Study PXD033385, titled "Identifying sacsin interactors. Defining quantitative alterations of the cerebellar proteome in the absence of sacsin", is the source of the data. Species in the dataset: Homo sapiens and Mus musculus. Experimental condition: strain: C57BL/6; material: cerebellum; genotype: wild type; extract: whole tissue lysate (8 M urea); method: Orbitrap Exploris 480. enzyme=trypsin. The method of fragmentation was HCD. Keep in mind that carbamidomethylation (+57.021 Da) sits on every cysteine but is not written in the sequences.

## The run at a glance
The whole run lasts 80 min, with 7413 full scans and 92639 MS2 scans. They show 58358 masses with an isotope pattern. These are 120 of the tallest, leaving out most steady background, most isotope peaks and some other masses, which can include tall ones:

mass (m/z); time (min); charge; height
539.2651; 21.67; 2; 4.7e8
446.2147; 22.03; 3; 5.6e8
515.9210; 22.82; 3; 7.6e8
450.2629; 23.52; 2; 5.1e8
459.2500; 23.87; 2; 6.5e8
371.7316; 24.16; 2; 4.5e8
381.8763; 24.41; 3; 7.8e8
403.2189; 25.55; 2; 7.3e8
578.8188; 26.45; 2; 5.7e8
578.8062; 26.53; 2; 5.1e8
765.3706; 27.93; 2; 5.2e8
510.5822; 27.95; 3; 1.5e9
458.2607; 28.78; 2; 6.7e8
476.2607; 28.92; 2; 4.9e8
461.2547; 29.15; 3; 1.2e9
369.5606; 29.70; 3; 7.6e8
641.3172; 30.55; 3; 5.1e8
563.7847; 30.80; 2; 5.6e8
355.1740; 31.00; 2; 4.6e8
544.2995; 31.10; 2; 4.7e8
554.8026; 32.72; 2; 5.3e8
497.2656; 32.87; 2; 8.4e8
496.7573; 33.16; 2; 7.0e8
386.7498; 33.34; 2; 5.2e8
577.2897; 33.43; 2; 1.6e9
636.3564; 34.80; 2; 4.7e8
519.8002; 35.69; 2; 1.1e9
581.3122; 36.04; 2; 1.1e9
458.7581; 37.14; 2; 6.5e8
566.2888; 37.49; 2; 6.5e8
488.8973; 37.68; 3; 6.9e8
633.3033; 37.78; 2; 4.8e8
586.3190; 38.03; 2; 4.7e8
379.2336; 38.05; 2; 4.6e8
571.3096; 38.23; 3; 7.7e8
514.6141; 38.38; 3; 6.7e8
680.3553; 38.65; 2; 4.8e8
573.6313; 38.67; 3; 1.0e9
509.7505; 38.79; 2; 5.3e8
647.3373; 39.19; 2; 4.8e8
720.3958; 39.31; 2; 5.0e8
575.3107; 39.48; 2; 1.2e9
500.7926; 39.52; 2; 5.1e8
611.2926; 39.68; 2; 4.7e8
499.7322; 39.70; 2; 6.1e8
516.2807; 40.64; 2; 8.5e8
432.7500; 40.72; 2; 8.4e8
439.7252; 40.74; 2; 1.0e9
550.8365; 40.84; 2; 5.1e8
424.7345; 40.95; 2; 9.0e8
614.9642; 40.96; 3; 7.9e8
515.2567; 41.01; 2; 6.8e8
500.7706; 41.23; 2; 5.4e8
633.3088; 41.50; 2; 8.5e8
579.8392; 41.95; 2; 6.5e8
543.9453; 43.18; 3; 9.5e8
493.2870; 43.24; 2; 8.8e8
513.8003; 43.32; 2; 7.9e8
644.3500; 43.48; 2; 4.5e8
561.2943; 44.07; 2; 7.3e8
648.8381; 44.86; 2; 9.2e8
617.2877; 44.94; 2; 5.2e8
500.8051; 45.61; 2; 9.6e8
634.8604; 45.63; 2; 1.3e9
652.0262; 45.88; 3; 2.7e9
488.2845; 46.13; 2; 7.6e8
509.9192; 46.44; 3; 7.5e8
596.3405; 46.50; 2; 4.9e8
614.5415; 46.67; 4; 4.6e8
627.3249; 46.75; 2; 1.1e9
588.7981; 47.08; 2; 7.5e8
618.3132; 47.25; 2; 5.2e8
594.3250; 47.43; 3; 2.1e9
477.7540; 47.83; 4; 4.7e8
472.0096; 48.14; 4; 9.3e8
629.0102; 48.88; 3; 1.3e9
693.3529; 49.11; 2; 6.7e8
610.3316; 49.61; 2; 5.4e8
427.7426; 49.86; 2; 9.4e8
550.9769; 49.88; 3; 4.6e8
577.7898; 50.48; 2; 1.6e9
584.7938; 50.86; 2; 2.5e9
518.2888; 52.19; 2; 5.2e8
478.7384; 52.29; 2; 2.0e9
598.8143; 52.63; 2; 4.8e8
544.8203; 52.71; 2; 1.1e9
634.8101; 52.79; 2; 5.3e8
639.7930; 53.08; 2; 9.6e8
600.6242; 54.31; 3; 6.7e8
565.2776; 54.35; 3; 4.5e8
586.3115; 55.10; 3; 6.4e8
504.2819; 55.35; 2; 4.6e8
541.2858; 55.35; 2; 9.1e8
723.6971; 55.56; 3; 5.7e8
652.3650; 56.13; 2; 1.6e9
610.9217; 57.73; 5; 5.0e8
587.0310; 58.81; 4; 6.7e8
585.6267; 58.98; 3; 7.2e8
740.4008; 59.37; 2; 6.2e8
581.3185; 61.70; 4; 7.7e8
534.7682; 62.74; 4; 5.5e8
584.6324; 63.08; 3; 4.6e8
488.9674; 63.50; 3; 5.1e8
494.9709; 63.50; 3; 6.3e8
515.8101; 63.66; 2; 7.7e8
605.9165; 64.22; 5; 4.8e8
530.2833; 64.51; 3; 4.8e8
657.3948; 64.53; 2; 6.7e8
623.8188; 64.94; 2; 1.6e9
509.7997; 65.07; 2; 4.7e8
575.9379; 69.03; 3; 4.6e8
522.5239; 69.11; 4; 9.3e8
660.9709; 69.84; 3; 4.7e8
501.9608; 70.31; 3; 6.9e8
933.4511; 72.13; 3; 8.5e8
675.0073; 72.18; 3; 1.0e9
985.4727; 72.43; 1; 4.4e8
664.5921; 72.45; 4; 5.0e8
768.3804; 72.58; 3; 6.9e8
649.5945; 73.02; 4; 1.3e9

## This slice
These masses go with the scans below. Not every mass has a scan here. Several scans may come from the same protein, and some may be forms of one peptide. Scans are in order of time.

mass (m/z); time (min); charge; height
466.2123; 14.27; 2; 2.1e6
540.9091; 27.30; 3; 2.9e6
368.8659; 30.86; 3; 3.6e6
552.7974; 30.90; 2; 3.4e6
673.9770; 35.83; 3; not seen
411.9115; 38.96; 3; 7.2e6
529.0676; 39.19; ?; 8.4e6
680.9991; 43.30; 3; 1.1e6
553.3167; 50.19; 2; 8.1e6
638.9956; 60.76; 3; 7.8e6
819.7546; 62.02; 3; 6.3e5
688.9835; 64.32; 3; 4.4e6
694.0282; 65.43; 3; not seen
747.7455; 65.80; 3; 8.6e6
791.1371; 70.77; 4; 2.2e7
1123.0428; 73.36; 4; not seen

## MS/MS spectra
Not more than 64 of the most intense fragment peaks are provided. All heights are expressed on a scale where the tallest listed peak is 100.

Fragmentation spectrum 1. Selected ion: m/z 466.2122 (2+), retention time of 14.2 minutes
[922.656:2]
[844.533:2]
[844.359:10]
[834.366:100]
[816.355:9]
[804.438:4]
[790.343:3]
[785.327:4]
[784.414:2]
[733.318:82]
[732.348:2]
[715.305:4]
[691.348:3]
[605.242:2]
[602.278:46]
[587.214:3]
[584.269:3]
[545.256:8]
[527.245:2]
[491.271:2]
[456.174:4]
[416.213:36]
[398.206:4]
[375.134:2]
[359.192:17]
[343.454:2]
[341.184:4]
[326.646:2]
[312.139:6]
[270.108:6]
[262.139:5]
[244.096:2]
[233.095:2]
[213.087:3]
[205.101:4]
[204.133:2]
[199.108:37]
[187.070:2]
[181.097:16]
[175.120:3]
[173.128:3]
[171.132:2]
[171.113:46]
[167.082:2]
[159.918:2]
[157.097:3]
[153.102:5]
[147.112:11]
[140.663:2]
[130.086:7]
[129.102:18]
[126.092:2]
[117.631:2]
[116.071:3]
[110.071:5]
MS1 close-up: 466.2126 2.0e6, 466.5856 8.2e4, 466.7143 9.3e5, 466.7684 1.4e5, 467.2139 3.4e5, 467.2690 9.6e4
Annotation: 129.102: y1-H2O+, 130.086: y1-NH3+, 147.112: y1+, 171.113: a2+, 181.097: b2-H2O+, 187.070: internal-GE, 199.108: b2+, 205.101: internal-TM-CO, 213.087: internal-PD, 233.095: internal-TM, 262.139: y2+, 270.108: internal-GPD, 312.139: b3-H2O+, 341.184: y3-H2O+, 359.192: y3+, 375.134: internal-MGEG, 398.206: y4-H2O+, 416.213: y4+, 527.245: y5-H2O+, 545.256: y5+, 584.269: y6-H2O+, 602.278: y6+, 715.305: y7-H2O+, 733.318: y7+, 816.355: y8-H2O+, 834.366: y8+
Rank 1: PTMGEGPDK
Probability correct: 0.99
Other contenders: none
Source protein: Syntaxin-binding protein 1 (Stxbp1, O08599)

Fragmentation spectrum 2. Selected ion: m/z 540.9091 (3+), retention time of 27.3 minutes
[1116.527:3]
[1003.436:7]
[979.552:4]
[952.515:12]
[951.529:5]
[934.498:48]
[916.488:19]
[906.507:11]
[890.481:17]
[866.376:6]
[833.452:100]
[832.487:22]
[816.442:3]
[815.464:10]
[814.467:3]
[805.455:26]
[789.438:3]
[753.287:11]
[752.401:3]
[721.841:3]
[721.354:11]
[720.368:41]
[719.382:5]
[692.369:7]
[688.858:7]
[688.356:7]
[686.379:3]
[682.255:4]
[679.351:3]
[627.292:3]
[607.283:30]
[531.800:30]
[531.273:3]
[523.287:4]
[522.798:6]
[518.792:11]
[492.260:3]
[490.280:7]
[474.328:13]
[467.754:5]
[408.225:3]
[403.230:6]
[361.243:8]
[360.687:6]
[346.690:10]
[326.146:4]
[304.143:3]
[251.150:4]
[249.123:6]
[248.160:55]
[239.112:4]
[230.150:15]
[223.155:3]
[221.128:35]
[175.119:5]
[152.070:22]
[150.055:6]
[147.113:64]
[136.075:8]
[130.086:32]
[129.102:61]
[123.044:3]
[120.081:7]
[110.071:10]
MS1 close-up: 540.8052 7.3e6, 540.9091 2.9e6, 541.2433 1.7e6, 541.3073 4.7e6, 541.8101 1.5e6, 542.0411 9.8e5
Annotation: 110.071: imm H, 129.102: y1-H2O+, 130.086: y1-NH3+, 136.075: imm Y, 147.113: y1+, 682.255: y5+, 753.287: y6+, 866.376: y7+, 1003.436: y8+, 1116.527: y9+
Rank 1: YSTH(ox)LHLAEDCMK
Probability correct: 0.45
Other contenders: none
Source protein: Syntaxin-binding protein 1 (Stxbp1, O08599), if the peptide is right

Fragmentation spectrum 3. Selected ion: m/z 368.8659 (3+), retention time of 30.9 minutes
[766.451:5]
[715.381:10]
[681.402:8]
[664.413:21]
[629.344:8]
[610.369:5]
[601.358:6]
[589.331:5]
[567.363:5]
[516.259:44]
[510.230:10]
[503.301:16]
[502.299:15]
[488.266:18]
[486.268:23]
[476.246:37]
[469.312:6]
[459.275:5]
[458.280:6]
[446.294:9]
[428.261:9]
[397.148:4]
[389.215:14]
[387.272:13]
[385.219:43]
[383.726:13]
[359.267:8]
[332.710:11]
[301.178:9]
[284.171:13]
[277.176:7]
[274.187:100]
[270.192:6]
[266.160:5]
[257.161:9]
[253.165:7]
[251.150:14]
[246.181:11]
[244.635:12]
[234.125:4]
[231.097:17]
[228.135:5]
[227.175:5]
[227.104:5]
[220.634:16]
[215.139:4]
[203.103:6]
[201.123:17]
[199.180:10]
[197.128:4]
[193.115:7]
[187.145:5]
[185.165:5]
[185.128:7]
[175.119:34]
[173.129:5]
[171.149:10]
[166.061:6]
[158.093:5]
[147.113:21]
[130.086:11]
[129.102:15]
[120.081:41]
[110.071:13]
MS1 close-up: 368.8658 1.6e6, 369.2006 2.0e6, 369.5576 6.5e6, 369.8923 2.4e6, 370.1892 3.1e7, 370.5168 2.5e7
Annotation: 158.093: y1-NH3+, 175.119: y1+, 193.115: b3++, 253.165: b2-NH3+, 257.161: y2-NH3+, 270.192: b2+, 274.187: y2+, 385.219: b3+, 389.215: y3+, 476.246: y4+, 488.266: a4+, 516.259: b4+, 589.331: y5+, 629.344: b5+
Rank 1: LRDMLSDVR
Probability correct: 0.99
Other contenders: none
Source protein: Epidermal growth factor receptor substrate 15-like 1 (Eps15l1, Q60902)

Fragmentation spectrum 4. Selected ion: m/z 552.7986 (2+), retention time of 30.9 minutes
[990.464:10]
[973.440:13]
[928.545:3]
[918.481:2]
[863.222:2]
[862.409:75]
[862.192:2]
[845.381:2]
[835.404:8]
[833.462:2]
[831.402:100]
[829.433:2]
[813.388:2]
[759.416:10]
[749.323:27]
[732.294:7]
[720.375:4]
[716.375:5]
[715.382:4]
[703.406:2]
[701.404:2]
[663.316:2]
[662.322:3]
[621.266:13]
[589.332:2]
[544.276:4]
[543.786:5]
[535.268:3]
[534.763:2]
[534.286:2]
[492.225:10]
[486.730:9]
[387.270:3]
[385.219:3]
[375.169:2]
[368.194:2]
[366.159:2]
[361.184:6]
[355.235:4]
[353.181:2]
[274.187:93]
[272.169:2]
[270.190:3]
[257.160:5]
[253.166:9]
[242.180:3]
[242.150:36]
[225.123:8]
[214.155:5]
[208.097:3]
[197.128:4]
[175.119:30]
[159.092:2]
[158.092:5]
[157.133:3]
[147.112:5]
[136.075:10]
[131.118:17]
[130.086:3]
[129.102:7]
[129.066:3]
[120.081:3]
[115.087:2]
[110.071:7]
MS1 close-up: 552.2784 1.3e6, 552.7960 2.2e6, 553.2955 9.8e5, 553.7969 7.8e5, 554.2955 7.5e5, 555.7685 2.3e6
The same neutral mass as scan 3, in a different charge state and at about the same time. The peaks in common include scan 3's b2+, b3+, y1+, y2+ and y5+.
Annotation: 158.092: y1-NH3+, 175.119: y1+, 253.166: b2-NH3+, 257.160: y2-NH3+, 270.190: b2+, 274.187: y2+, 368.194: b3-NH3+, 385.219: b3+, 543.786: prec-H2O++, 544.276: prec-NH3++, 589.332: y5+, 716.375: b6+, 720.375: y6+, 813.388: b7-H2O+, 831.402: b7+, 835.404: y7+
Rank 1: LRDMLSDVR
Probability correct: 0.90
Other contenders: none
Source protein: Epidermal growth factor receptor substrate 15-like 1 (Eps15l1, Q60902)
Likely interfering peptide: IQLQEMGER, charge 2, m/z 552.28; its peaks: 242.150: b2+, 355.235: b3+, 361.184: y3+, 492.225: y4+, 621.266: y5+, 749.323: y6+, 862.409: y7+, 990.464: y8+

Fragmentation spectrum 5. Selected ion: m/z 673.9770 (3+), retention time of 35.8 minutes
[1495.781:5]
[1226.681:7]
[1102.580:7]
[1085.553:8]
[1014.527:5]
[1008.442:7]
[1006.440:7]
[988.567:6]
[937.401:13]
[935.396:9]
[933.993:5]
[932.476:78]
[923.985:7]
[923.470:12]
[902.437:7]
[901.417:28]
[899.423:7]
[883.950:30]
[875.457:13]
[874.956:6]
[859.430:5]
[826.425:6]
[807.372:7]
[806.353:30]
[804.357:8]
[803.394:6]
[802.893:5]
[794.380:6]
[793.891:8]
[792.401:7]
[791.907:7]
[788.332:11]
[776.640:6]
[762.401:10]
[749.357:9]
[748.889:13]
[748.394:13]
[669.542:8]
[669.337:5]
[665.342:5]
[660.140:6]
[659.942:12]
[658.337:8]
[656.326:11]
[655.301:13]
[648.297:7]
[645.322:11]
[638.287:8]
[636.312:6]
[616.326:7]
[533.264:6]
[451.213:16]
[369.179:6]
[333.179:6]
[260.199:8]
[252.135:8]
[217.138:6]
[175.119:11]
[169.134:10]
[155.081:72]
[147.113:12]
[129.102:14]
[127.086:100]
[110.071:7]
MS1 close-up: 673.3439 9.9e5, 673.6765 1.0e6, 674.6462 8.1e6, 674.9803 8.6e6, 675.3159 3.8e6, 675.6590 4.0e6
Annotation: 129.102: y1-H2O+, 147.113: y1+, 333.179: y3+, 451.213: b7++, 533.264: y5+, 658.337: b5+, 788.332: y8+, 901.417: b7+, 935.396: y9+, 937.401: b17++, 1085.553: b9+
Rank 1: LCRVEQDLAM(ox)GT(-h2o)DAEGEK
Probability correct: 0.30
Other contenders: none
Source protein: Syntaxin-binding protein 1 (Stxbp1, O08599), if the peptide is right

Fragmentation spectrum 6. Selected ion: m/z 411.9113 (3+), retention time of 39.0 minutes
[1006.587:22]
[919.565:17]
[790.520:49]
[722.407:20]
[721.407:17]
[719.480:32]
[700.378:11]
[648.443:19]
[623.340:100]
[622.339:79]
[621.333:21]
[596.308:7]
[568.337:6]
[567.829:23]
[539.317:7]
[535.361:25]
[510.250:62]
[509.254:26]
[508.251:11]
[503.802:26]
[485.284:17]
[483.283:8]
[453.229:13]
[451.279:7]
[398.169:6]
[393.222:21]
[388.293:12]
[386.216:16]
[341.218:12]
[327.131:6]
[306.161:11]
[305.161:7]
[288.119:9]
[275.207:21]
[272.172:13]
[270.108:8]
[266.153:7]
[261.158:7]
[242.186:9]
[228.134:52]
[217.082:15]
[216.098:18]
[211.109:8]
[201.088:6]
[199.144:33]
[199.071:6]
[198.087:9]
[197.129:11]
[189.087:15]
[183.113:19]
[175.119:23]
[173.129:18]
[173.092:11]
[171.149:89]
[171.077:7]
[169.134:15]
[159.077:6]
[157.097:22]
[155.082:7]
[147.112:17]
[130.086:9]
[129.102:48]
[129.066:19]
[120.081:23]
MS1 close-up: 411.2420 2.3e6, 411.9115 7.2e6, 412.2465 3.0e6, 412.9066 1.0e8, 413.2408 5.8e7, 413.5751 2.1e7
Annotation: 120.081: imm F, 129.102: a2+, 130.086: y1-NH3+, 147.112: y1+, 157.097: b2+, 198.087: internal-GAS-H2O, 216.098: internal-GAS, 228.134: b3+, 270.108: internal-ASE-H2O, 275.207: y2+, 288.119: internal-ASE, 388.293: y3+, 451.279: y8-H2O++, 503.802: y9++, 535.361: y4+, 539.317: y10++, 567.829: y11++, 648.443: y5+, 719.480: y6+, 790.520: y7+, 919.565: y8+, 1006.587: y9+
Rank 1: VGASEAALFLKK
Probability correct: 0.99
Other contenders: none
Source protein: Epidermal growth factor receptor substrate 15-like 1 (Eps15l1, Q60902)

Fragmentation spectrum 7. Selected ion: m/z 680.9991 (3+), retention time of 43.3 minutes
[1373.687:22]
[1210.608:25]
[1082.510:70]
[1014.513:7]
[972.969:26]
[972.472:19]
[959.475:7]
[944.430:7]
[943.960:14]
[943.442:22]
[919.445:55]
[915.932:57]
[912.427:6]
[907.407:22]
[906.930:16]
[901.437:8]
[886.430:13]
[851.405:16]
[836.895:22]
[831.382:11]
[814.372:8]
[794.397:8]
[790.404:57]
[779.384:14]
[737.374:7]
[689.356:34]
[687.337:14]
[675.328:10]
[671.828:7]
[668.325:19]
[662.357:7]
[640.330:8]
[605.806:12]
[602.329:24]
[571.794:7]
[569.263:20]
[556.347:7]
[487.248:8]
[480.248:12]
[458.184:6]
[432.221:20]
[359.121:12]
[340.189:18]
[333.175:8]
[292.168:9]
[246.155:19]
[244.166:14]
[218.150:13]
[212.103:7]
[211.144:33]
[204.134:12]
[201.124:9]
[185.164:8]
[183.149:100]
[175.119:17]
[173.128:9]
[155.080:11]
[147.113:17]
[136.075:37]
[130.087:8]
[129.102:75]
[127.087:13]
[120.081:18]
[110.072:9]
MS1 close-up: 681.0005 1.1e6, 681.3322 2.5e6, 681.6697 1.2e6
Annotation: 136.075: imm Y, 175.119: y1+, 183.149: a2+, 211.144: b2+, 246.155: y2+, 292.168: internal-YK, 340.189: b3+, 359.121: internal-END, 432.221: y4+, 480.248: b8++, 569.263: b5+, 602.329: y6+, 605.806: y11++, 640.330: a6+, 668.325: b6+, 675.328: prec-NH3+++, 687.337: y12++, 689.356: y7+, 790.404: y8+, 794.397: y14++, 814.372: b7-NH3+, 831.382: b7+, 851.405: y15++, 901.437: y9-H2O+, 906.930: y16-H2O++, 907.407: y16-NH3++, 915.932: y16++, 919.445: y9+, 959.475: b8+, 972.472: y17++, 972.969: y17++ isotope, 1082.510: y10+, 1210.608: y11+, 1373.687: y12+
Rank 1: PIENDVYKYETSGIGEAR
Probability correct: 0.99
Other contenders: none
Source protein: Syntaxin-binding protein 1 (Stxbp1, O08599)

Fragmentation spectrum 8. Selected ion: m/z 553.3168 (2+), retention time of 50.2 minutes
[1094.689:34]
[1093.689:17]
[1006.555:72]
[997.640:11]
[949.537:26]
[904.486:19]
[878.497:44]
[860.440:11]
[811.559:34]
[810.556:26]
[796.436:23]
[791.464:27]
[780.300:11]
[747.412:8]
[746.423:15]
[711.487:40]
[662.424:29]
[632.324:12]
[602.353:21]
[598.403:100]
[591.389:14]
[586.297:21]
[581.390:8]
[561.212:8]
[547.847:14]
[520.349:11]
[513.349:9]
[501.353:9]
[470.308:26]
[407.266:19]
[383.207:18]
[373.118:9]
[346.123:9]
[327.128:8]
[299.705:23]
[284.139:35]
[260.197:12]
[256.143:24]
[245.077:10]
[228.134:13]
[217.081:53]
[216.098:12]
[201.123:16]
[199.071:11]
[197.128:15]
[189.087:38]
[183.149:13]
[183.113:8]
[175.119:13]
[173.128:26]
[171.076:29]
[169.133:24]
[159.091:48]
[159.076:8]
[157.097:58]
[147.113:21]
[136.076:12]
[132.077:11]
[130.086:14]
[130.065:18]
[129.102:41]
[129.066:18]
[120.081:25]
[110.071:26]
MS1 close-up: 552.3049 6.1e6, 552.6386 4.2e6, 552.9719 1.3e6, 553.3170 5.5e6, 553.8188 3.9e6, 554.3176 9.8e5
Relative to scan 6, this peptide measures about 128.09 Da lighter. Shared peaks include scan 6's b2+, b3+ and y1+. Shifted by that mass: that scan's y3+ to 260.197 (y2+ here), y4+ to 407.266 (y3+ here), y5+ to 520.349 (y4+ here), y6+ to 591.389 (y5+ here), y7+ to 662.424 (y6+ here).
Annotation: 120.081: imm F, 129.102: a2+, 130.086: y1-NH3+, 147.113: y1+, 157.097: b2+, 216.098: internal-GAS, 228.134: b3+, 260.197: y2+, 407.266: y3+, 520.349: y4+, 591.389: y5+, 662.424: y6+, 791.464: y7+, 878.497: y8+, 949.537: y9+, 1006.555: y10+
Rank 1: VGASEAALFLK
Probability correct: 0.99
Other contenders: none
Source protein: Epidermal growth factor receptor substrate 15-like 1 (Eps15l1, Q60902)
Likely interfering peptide: TDESQPWVLPVVRK, charge 3, m/z 551.97; its peaks: 217.081: b2+, 346.123: b3+, 501.353: y4+, 561.212: b5+, 598.403: y5+, 711.487: y6+, 810.556: y7+, 1093.689: y9+

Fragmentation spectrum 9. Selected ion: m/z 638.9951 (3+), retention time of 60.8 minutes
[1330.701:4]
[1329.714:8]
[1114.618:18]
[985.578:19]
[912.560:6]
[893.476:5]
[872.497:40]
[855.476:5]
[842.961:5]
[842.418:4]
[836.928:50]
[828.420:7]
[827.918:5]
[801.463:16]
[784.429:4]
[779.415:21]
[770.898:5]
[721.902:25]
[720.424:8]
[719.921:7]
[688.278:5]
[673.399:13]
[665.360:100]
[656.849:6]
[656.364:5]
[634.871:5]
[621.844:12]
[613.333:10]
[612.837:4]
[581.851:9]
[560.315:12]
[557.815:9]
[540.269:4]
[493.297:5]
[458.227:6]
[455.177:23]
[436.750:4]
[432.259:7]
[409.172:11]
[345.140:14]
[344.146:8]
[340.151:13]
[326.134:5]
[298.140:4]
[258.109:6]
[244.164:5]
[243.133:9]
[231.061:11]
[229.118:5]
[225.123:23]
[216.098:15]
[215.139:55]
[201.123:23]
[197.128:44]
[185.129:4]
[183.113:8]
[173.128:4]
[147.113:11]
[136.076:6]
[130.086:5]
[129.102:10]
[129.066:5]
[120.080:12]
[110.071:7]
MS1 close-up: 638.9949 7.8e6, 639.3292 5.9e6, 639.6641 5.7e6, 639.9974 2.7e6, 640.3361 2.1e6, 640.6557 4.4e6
Annotation: 129.102: y1-H2O+, 130.086: y1-NH3+, 147.113: y1+, 173.128: internal-IS-CO, 183.113: internal-IS-H2O, 185.129: internal-IA, 201.123: internal-IS, 215.139: a2+, 216.098: internal-SQ, 225.123: b2-H2O+, 229.118: internal-LD, 231.061: internal-DD, 243.133: b2+, 258.109: internal-QE, 340.151: b3-H2O+, 344.146: internal-LDD, 345.140: internal-SQE, 432.259: y3+, 436.750: y7++, 455.177: b4-H2O+, 458.227: internal-ISQE, 493.297: y8++, 557.815: y9++, 560.315: y4+, 612.837: y10-H2O++, 613.333: y10-NH3++, 621.844: y10++, 656.849: y11-NH3++, 665.360: y11++, 673.399: y5+, 721.902: y12++, 770.898: y13-NH3++, 779.415: y13++, 784.429: y6-NH3+, 801.463: y6+, 827.918: y14-H2O++, 828.420: y14-NH3++, 836.928: y14++, 855.476: y7-NH3+, 872.497: y7+, 893.476: y15++, 985.578: y8+, 1114.618: y9+, 1329.714: y11+
Rank 1: ELDDISQEIAQLQREK
Probability correct: 0.99
Other contenders: none
Source protein: Epidermal growth factor receptor substrate 15-like 1 (Eps15l1, Q60902)

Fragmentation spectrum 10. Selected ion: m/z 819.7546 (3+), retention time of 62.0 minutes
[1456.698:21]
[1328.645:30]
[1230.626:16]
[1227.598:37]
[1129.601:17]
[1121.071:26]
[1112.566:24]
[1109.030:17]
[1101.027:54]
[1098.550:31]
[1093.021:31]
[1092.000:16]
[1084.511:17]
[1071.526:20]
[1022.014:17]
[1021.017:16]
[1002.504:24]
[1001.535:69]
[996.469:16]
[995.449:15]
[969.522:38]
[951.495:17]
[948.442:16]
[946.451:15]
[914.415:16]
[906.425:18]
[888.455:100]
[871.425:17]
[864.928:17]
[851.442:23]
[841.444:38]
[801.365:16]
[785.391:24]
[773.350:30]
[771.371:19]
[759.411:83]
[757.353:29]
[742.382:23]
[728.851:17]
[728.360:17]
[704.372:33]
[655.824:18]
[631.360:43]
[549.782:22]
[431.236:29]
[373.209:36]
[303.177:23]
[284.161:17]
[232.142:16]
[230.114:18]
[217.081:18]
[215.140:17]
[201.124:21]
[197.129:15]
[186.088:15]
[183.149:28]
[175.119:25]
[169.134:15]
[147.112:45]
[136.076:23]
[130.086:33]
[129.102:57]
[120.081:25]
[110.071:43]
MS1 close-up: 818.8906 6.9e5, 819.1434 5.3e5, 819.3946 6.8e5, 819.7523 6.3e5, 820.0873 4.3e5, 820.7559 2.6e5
Annotation: 175.119: y1+, 201.124: internal-SI, 217.081: b2+, 230.114: internal-TQ, 232.142: y2+, 303.177: y3+, 431.236: y4+, 549.782: b9++, 631.360: y6+, 655.824: b11-H2O++, 728.851: b12++, 742.382: y7-NH3+, 759.411: y7+, 785.391: b13++, 841.444: b7+, 871.425: y8-NH3+, 888.455: y8+, 948.442: b16-H2O++, 951.495: b8-H2O+, 969.522: b8+, 1001.535: y9+, 1098.550: b9+, 1112.566: y10-NH3+, 1121.071: y19++, 1129.601: y10+, 1227.598: b10+, 1230.626: y11+, 1328.645: b11+, 1456.698: b12+
Rank 1: SELNRLQQEETQLEQSIQAGR
Probability correct: 0.90
Other contenders: none
Source protein: Epidermal growth factor receptor substrate 15-like 1 (Eps15l1, Q60902)

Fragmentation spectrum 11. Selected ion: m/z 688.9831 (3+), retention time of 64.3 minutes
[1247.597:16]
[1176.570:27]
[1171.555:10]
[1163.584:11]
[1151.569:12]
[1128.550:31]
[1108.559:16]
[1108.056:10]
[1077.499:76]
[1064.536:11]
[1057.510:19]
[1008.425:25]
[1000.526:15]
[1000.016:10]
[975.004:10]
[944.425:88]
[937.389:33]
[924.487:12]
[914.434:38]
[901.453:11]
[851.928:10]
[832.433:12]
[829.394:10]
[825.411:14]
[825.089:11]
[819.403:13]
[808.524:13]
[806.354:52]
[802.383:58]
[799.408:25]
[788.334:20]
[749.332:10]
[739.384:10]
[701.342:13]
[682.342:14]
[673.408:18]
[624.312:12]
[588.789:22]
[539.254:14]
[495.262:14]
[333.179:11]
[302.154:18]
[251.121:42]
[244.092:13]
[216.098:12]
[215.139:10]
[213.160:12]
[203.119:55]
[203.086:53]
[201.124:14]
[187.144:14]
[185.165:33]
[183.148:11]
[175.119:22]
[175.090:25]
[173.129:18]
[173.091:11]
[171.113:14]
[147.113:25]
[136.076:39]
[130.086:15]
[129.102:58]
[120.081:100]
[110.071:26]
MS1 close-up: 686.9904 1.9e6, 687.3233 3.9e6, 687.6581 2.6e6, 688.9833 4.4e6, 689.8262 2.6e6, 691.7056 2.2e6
Annotation: 129.102: a1+, 130.086: y1-NH3+, 147.113: y1+, 333.179: y3+, 701.342: b5+, 749.332: y7+, 788.334: y8-H2O+, 806.354: y8+, 829.394: b6+, 937.389: y9+, 944.425: b7+, 1008.425: y10+, 1057.510: b8+, 1128.550: b9+
Rank 1: (carb)-LCRVEQDLAMGTDAEGEK
Probability correct: 0.70
Other contenders: none
Source protein: Syntaxin-binding protein 1 (Stxbp1, O08599), if the peptide is right

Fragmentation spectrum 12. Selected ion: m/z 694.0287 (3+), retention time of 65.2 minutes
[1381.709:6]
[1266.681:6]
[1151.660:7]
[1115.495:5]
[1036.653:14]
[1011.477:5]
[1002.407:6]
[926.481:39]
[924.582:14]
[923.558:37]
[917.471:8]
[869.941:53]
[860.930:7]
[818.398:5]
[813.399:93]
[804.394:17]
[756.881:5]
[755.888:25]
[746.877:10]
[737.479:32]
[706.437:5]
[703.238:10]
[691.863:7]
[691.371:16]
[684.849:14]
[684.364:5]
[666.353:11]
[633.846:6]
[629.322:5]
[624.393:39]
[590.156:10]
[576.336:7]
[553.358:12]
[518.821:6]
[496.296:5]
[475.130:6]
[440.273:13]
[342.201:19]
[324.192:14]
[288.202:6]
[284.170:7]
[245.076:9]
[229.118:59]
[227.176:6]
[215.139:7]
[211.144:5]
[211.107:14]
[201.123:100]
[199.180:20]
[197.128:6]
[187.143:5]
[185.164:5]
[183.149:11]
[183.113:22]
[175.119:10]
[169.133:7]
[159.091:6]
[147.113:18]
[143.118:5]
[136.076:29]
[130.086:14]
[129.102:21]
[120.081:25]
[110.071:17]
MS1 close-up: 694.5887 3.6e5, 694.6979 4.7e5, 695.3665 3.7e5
Annotation: 110.071: imm H, 129.102: y1-H2O+, 130.086: y1-NH3+, 147.113: y1+, 159.091: imm W, 199.180: internal-LL-CO, 201.123: a2+, 211.107: b2-H2O+, 227.176: internal-LL, 229.118: b2+, 245.076: internal-DE, 284.170: y2+, 324.192: b3-H2O+, 342.201: b3+, 440.273: y3+, 475.130: internal-DEDD, 518.821: y8++, 553.358: y4+, 576.336: y9++, 624.393: y5+, 633.846: y10++, 691.371: y11++, 737.479: y6+, 746.877: y12-H2O++, 755.888: y12++, 804.394: y13-H2O++, 813.399: y13++, 860.930: y14-H2O++, 869.941: y14++, 917.471: y15-H2O++, 923.558: y7+, 926.481: y15++, 1036.653: y8+, 1151.660: y9+, 1266.681: y10+, 1381.709: y11+
Rank 1: EVLLDEDDDLWIALRHK
Probability correct: 0.99
Other contenders: none
Source protein: Syntaxin-binding protein 1 (Stxbp1, O08599)

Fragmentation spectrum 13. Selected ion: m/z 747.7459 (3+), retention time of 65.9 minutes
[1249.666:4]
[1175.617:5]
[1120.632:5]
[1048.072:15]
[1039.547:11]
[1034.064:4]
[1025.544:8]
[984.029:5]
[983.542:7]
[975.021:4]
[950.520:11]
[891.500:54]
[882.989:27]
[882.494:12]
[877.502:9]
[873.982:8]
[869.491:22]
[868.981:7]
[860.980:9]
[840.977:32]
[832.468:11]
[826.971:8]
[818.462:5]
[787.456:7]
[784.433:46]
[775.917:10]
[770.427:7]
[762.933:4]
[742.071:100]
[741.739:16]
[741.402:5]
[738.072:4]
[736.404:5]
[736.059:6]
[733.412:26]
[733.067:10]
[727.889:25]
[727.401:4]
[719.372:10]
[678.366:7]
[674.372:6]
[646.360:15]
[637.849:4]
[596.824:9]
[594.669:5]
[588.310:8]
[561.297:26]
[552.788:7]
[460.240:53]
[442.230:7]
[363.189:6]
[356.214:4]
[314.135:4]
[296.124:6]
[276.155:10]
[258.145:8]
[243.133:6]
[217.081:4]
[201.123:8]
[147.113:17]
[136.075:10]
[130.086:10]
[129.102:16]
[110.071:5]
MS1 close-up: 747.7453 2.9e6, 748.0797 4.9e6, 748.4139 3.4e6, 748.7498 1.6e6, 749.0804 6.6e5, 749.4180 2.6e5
Annotation: 129.102: y1-H2O+, 130.086: y1-NH3+, 136.075: imm Y, 147.113: y1+, 201.123: internal-SL, 217.081: internal-SE, 243.133: b3++, 258.145: y2-H2O+, 276.155: y2+, 296.124: internal-PSE-H2O, 314.135: internal-PSE, 356.214: b2+, 363.189: y3+, 442.230: y4-H2O+, 460.240: y4+, 552.788: b9-NH3++, 588.310: b10-NH3++, 596.824: b10++, 637.849: b11-NH3++, 646.360: b11++, 674.372: y6+, 678.366: b5-NH3+, 719.372: b12-NH3++, 727.889: b12++, 741.739: prec-H2O+++, 742.071: prec-NH3+++, 770.427: y7-NH3+, 775.917: b13-NH3++, 784.433: b13++, 787.456: y7+, 832.468: b14-NH3++, 840.977: b14++, 882.494: b15-H2O++, 882.989: b15-NH3++, 891.500: b15++, 950.520: y8+, 975.021: b17-NH3++, 983.542: b17++, 1039.547: b18-NH3++, 1048.072: b18++, 1120.632: y10+, 1175.617: b10-NH3+, 1249.666: y11+
Rank 1: (carb)-RREPLPSLEAVYLITPSEK
Probability correct: 0.50
Other contenders: none
Source protein: Syntaxin-binding protein 1 (Stxbp1, O08599), if the peptide is right

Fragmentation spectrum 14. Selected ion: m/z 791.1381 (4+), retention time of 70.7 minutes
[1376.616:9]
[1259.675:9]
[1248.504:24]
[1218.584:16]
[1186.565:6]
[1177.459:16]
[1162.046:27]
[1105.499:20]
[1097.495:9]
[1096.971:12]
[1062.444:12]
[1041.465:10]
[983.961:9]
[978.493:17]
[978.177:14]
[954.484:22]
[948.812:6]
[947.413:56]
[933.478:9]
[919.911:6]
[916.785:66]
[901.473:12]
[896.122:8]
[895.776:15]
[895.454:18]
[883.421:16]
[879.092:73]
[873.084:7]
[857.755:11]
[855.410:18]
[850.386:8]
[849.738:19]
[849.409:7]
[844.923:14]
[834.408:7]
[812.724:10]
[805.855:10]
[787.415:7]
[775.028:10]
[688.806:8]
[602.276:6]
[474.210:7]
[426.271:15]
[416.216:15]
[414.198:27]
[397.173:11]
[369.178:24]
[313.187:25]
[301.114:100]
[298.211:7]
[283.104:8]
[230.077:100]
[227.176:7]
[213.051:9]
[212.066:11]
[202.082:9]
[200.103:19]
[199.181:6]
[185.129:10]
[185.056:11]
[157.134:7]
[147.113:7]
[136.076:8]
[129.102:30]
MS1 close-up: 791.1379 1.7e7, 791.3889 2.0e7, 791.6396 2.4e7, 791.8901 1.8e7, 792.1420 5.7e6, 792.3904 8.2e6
Relative to scan 1, this peptide measures about 2230.11 Da heavier. Shared peaks include that scan's y1+, y4+ and y6+.
Annotation: 129.102: y1-H2O+, 136.076: imm Y, 147.113: y1+, 157.134: internal-AL-CO, 185.129: internal-AL, 199.181: internal-LL-CO, 200.103: internal-AQ, 202.082: a2+, 212.066: b2-H2O+, 213.051: b2-NH3+, 227.176: internal-LL, 230.077: b2+, 283.104: b3-H2O+, 298.211: internal-ALL, 301.114: b3+, 313.187: internal-LAQ, 397.173: b4-NH3+, 414.198: b4+, 416.216: y4+, 426.271: internal-LLAQ, 474.210: y9++, 602.276: y6+, 688.806: y13++, 775.028: y21+++, 805.855: y15++, 812.724: y22+++, 855.410: y23+++, 879.092: y24+++, 883.421: y9-CH4SO+, 916.785: y25+++, 919.911: y17++, 947.413: y9+, 954.484: y26+++, 983.961: y18++, 1041.465: y19++, 1062.444: y10+, 1105.499: y20++, 1162.046: y21++, 1177.459: y11+, 1218.584: y22++, 1248.504: y12+, 1376.616: y13+
Rank 1: DNALLAQLIQDKLDAYKADDPTM(ox)GEGPDK
Probability correct: 0.99
Other contenders: none
Source protein: Syntaxin-binding protein 1 (Stxbp1, O08599)

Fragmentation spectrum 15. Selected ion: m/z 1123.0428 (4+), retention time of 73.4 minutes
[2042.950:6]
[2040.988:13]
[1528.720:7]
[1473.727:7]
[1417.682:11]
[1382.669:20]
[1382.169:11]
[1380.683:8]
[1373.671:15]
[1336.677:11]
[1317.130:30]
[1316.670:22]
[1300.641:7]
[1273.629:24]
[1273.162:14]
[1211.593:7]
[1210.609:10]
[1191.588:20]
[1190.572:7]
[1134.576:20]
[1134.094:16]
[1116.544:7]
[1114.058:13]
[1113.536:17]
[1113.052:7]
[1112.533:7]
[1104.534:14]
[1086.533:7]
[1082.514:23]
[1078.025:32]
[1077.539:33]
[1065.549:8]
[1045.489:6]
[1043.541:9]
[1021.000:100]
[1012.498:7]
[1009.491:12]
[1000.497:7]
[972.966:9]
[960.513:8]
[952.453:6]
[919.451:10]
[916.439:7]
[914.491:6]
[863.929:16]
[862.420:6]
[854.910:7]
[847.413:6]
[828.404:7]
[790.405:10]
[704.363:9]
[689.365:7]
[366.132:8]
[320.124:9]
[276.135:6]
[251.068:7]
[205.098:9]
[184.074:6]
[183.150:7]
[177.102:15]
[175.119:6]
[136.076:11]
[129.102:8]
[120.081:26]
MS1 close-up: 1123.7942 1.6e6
Compared with scan 7, this peptide measures about 2448.17 Da heavier. Shared peaks include that scan's y1+, y7+, y8+, y9+, y10+, y11+ and y12+.
Annotation: 120.081: imm F, 136.076: imm Y, 175.119: y1+, 177.102: a2+, 205.098: b2+, 276.135: internal-FQ, 320.124: b3+, 366.132: internal-SYD, 689.365: y7+, 790.405: y8+, 828.404: b15++, 863.929: b16++, 919.451: y9+, 972.966: b18++, 1012.498: y18-NH3++, 1021.000: y18++, 1045.489: b19-H2O++, 1077.539: y19++, 1082.514: y10+, 1134.094: y20++, 1191.588: y21++, 1210.609: y11+, 1273.629: b23++, 1373.671: y12+, 1380.683: b13+, 1382.169: y24++, 1382.669: y24++ isotope, 1417.682: y25++, 2040.988: y18+
Rank 1: GFDPSSPVLHELTFQAMSYDLLPIENDVYKYETSGIGEAR
Probability correct: 0.90
Other contenders: none
Source protein: Syntaxin-binding protein 1 (Stxbp1, O08599)

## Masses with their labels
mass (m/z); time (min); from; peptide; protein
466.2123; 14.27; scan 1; PTMGEGPDK; Stxbp1
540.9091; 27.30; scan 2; YSTH(ox)LHLAEDCMK (only a guess); Stxbp1, if the peptide is right
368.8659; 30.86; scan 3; LRDMLSDVR; Eps15l1
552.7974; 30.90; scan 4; LRDMLSDVR; Eps15l1
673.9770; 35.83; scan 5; LCRVEQDLAM(ox)GT(-h2o)DAEGEK (only a guess); Stxbp1, if the peptide is right
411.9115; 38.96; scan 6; VGASEAALFLKK; Eps15l1
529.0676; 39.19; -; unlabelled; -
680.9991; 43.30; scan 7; PIENDVYKYETSGIGEAR; Stxbp1
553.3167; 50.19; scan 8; VGASEAALFLK; Eps15l1
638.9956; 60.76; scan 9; ELDDISQEIAQLQREK; Eps15l1
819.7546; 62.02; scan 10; SELNRLQQEETQLEQSIQAGR; Eps15l1
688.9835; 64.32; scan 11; (carb)-LCRVEQDLAMGTDAEGEK (uncertain); Stxbp1, if the peptide is right
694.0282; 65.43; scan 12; EVLLDEDDDLWIALRHK; Stxbp1
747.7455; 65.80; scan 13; (carb)-RREPLPSLEAVYLITPSEK (uncertain); Stxbp1, if the peptide is right
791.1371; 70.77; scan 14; DNALLAQLIQDKLDAYKADDPTM(ox)GEGPDK; Stxbp1
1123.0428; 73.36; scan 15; GFDPSSPVLHELTFQAMSYDLLPIENDVYKYETSGIGEAR; Stxbp1

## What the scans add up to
- Scans 1, 7, 12, 14 and 15: 5 peptides of Syntaxin-binding protein 1 (Stxbp1, O08599). These scans cover residues 197-225, 236-275 and 278-294 of its 594 residues. Scans 2, 5, 11 and 13 may belong here too.
- Scans 3, 4, 6, 8, 9 and 10: 5 peptides of Epidermal growth factor receptor substrate 15-like 1 (Eps15l1, Q60902). These scans cover residues 34-45, 383-398, 457-465 and 501-521 of its 907 residues.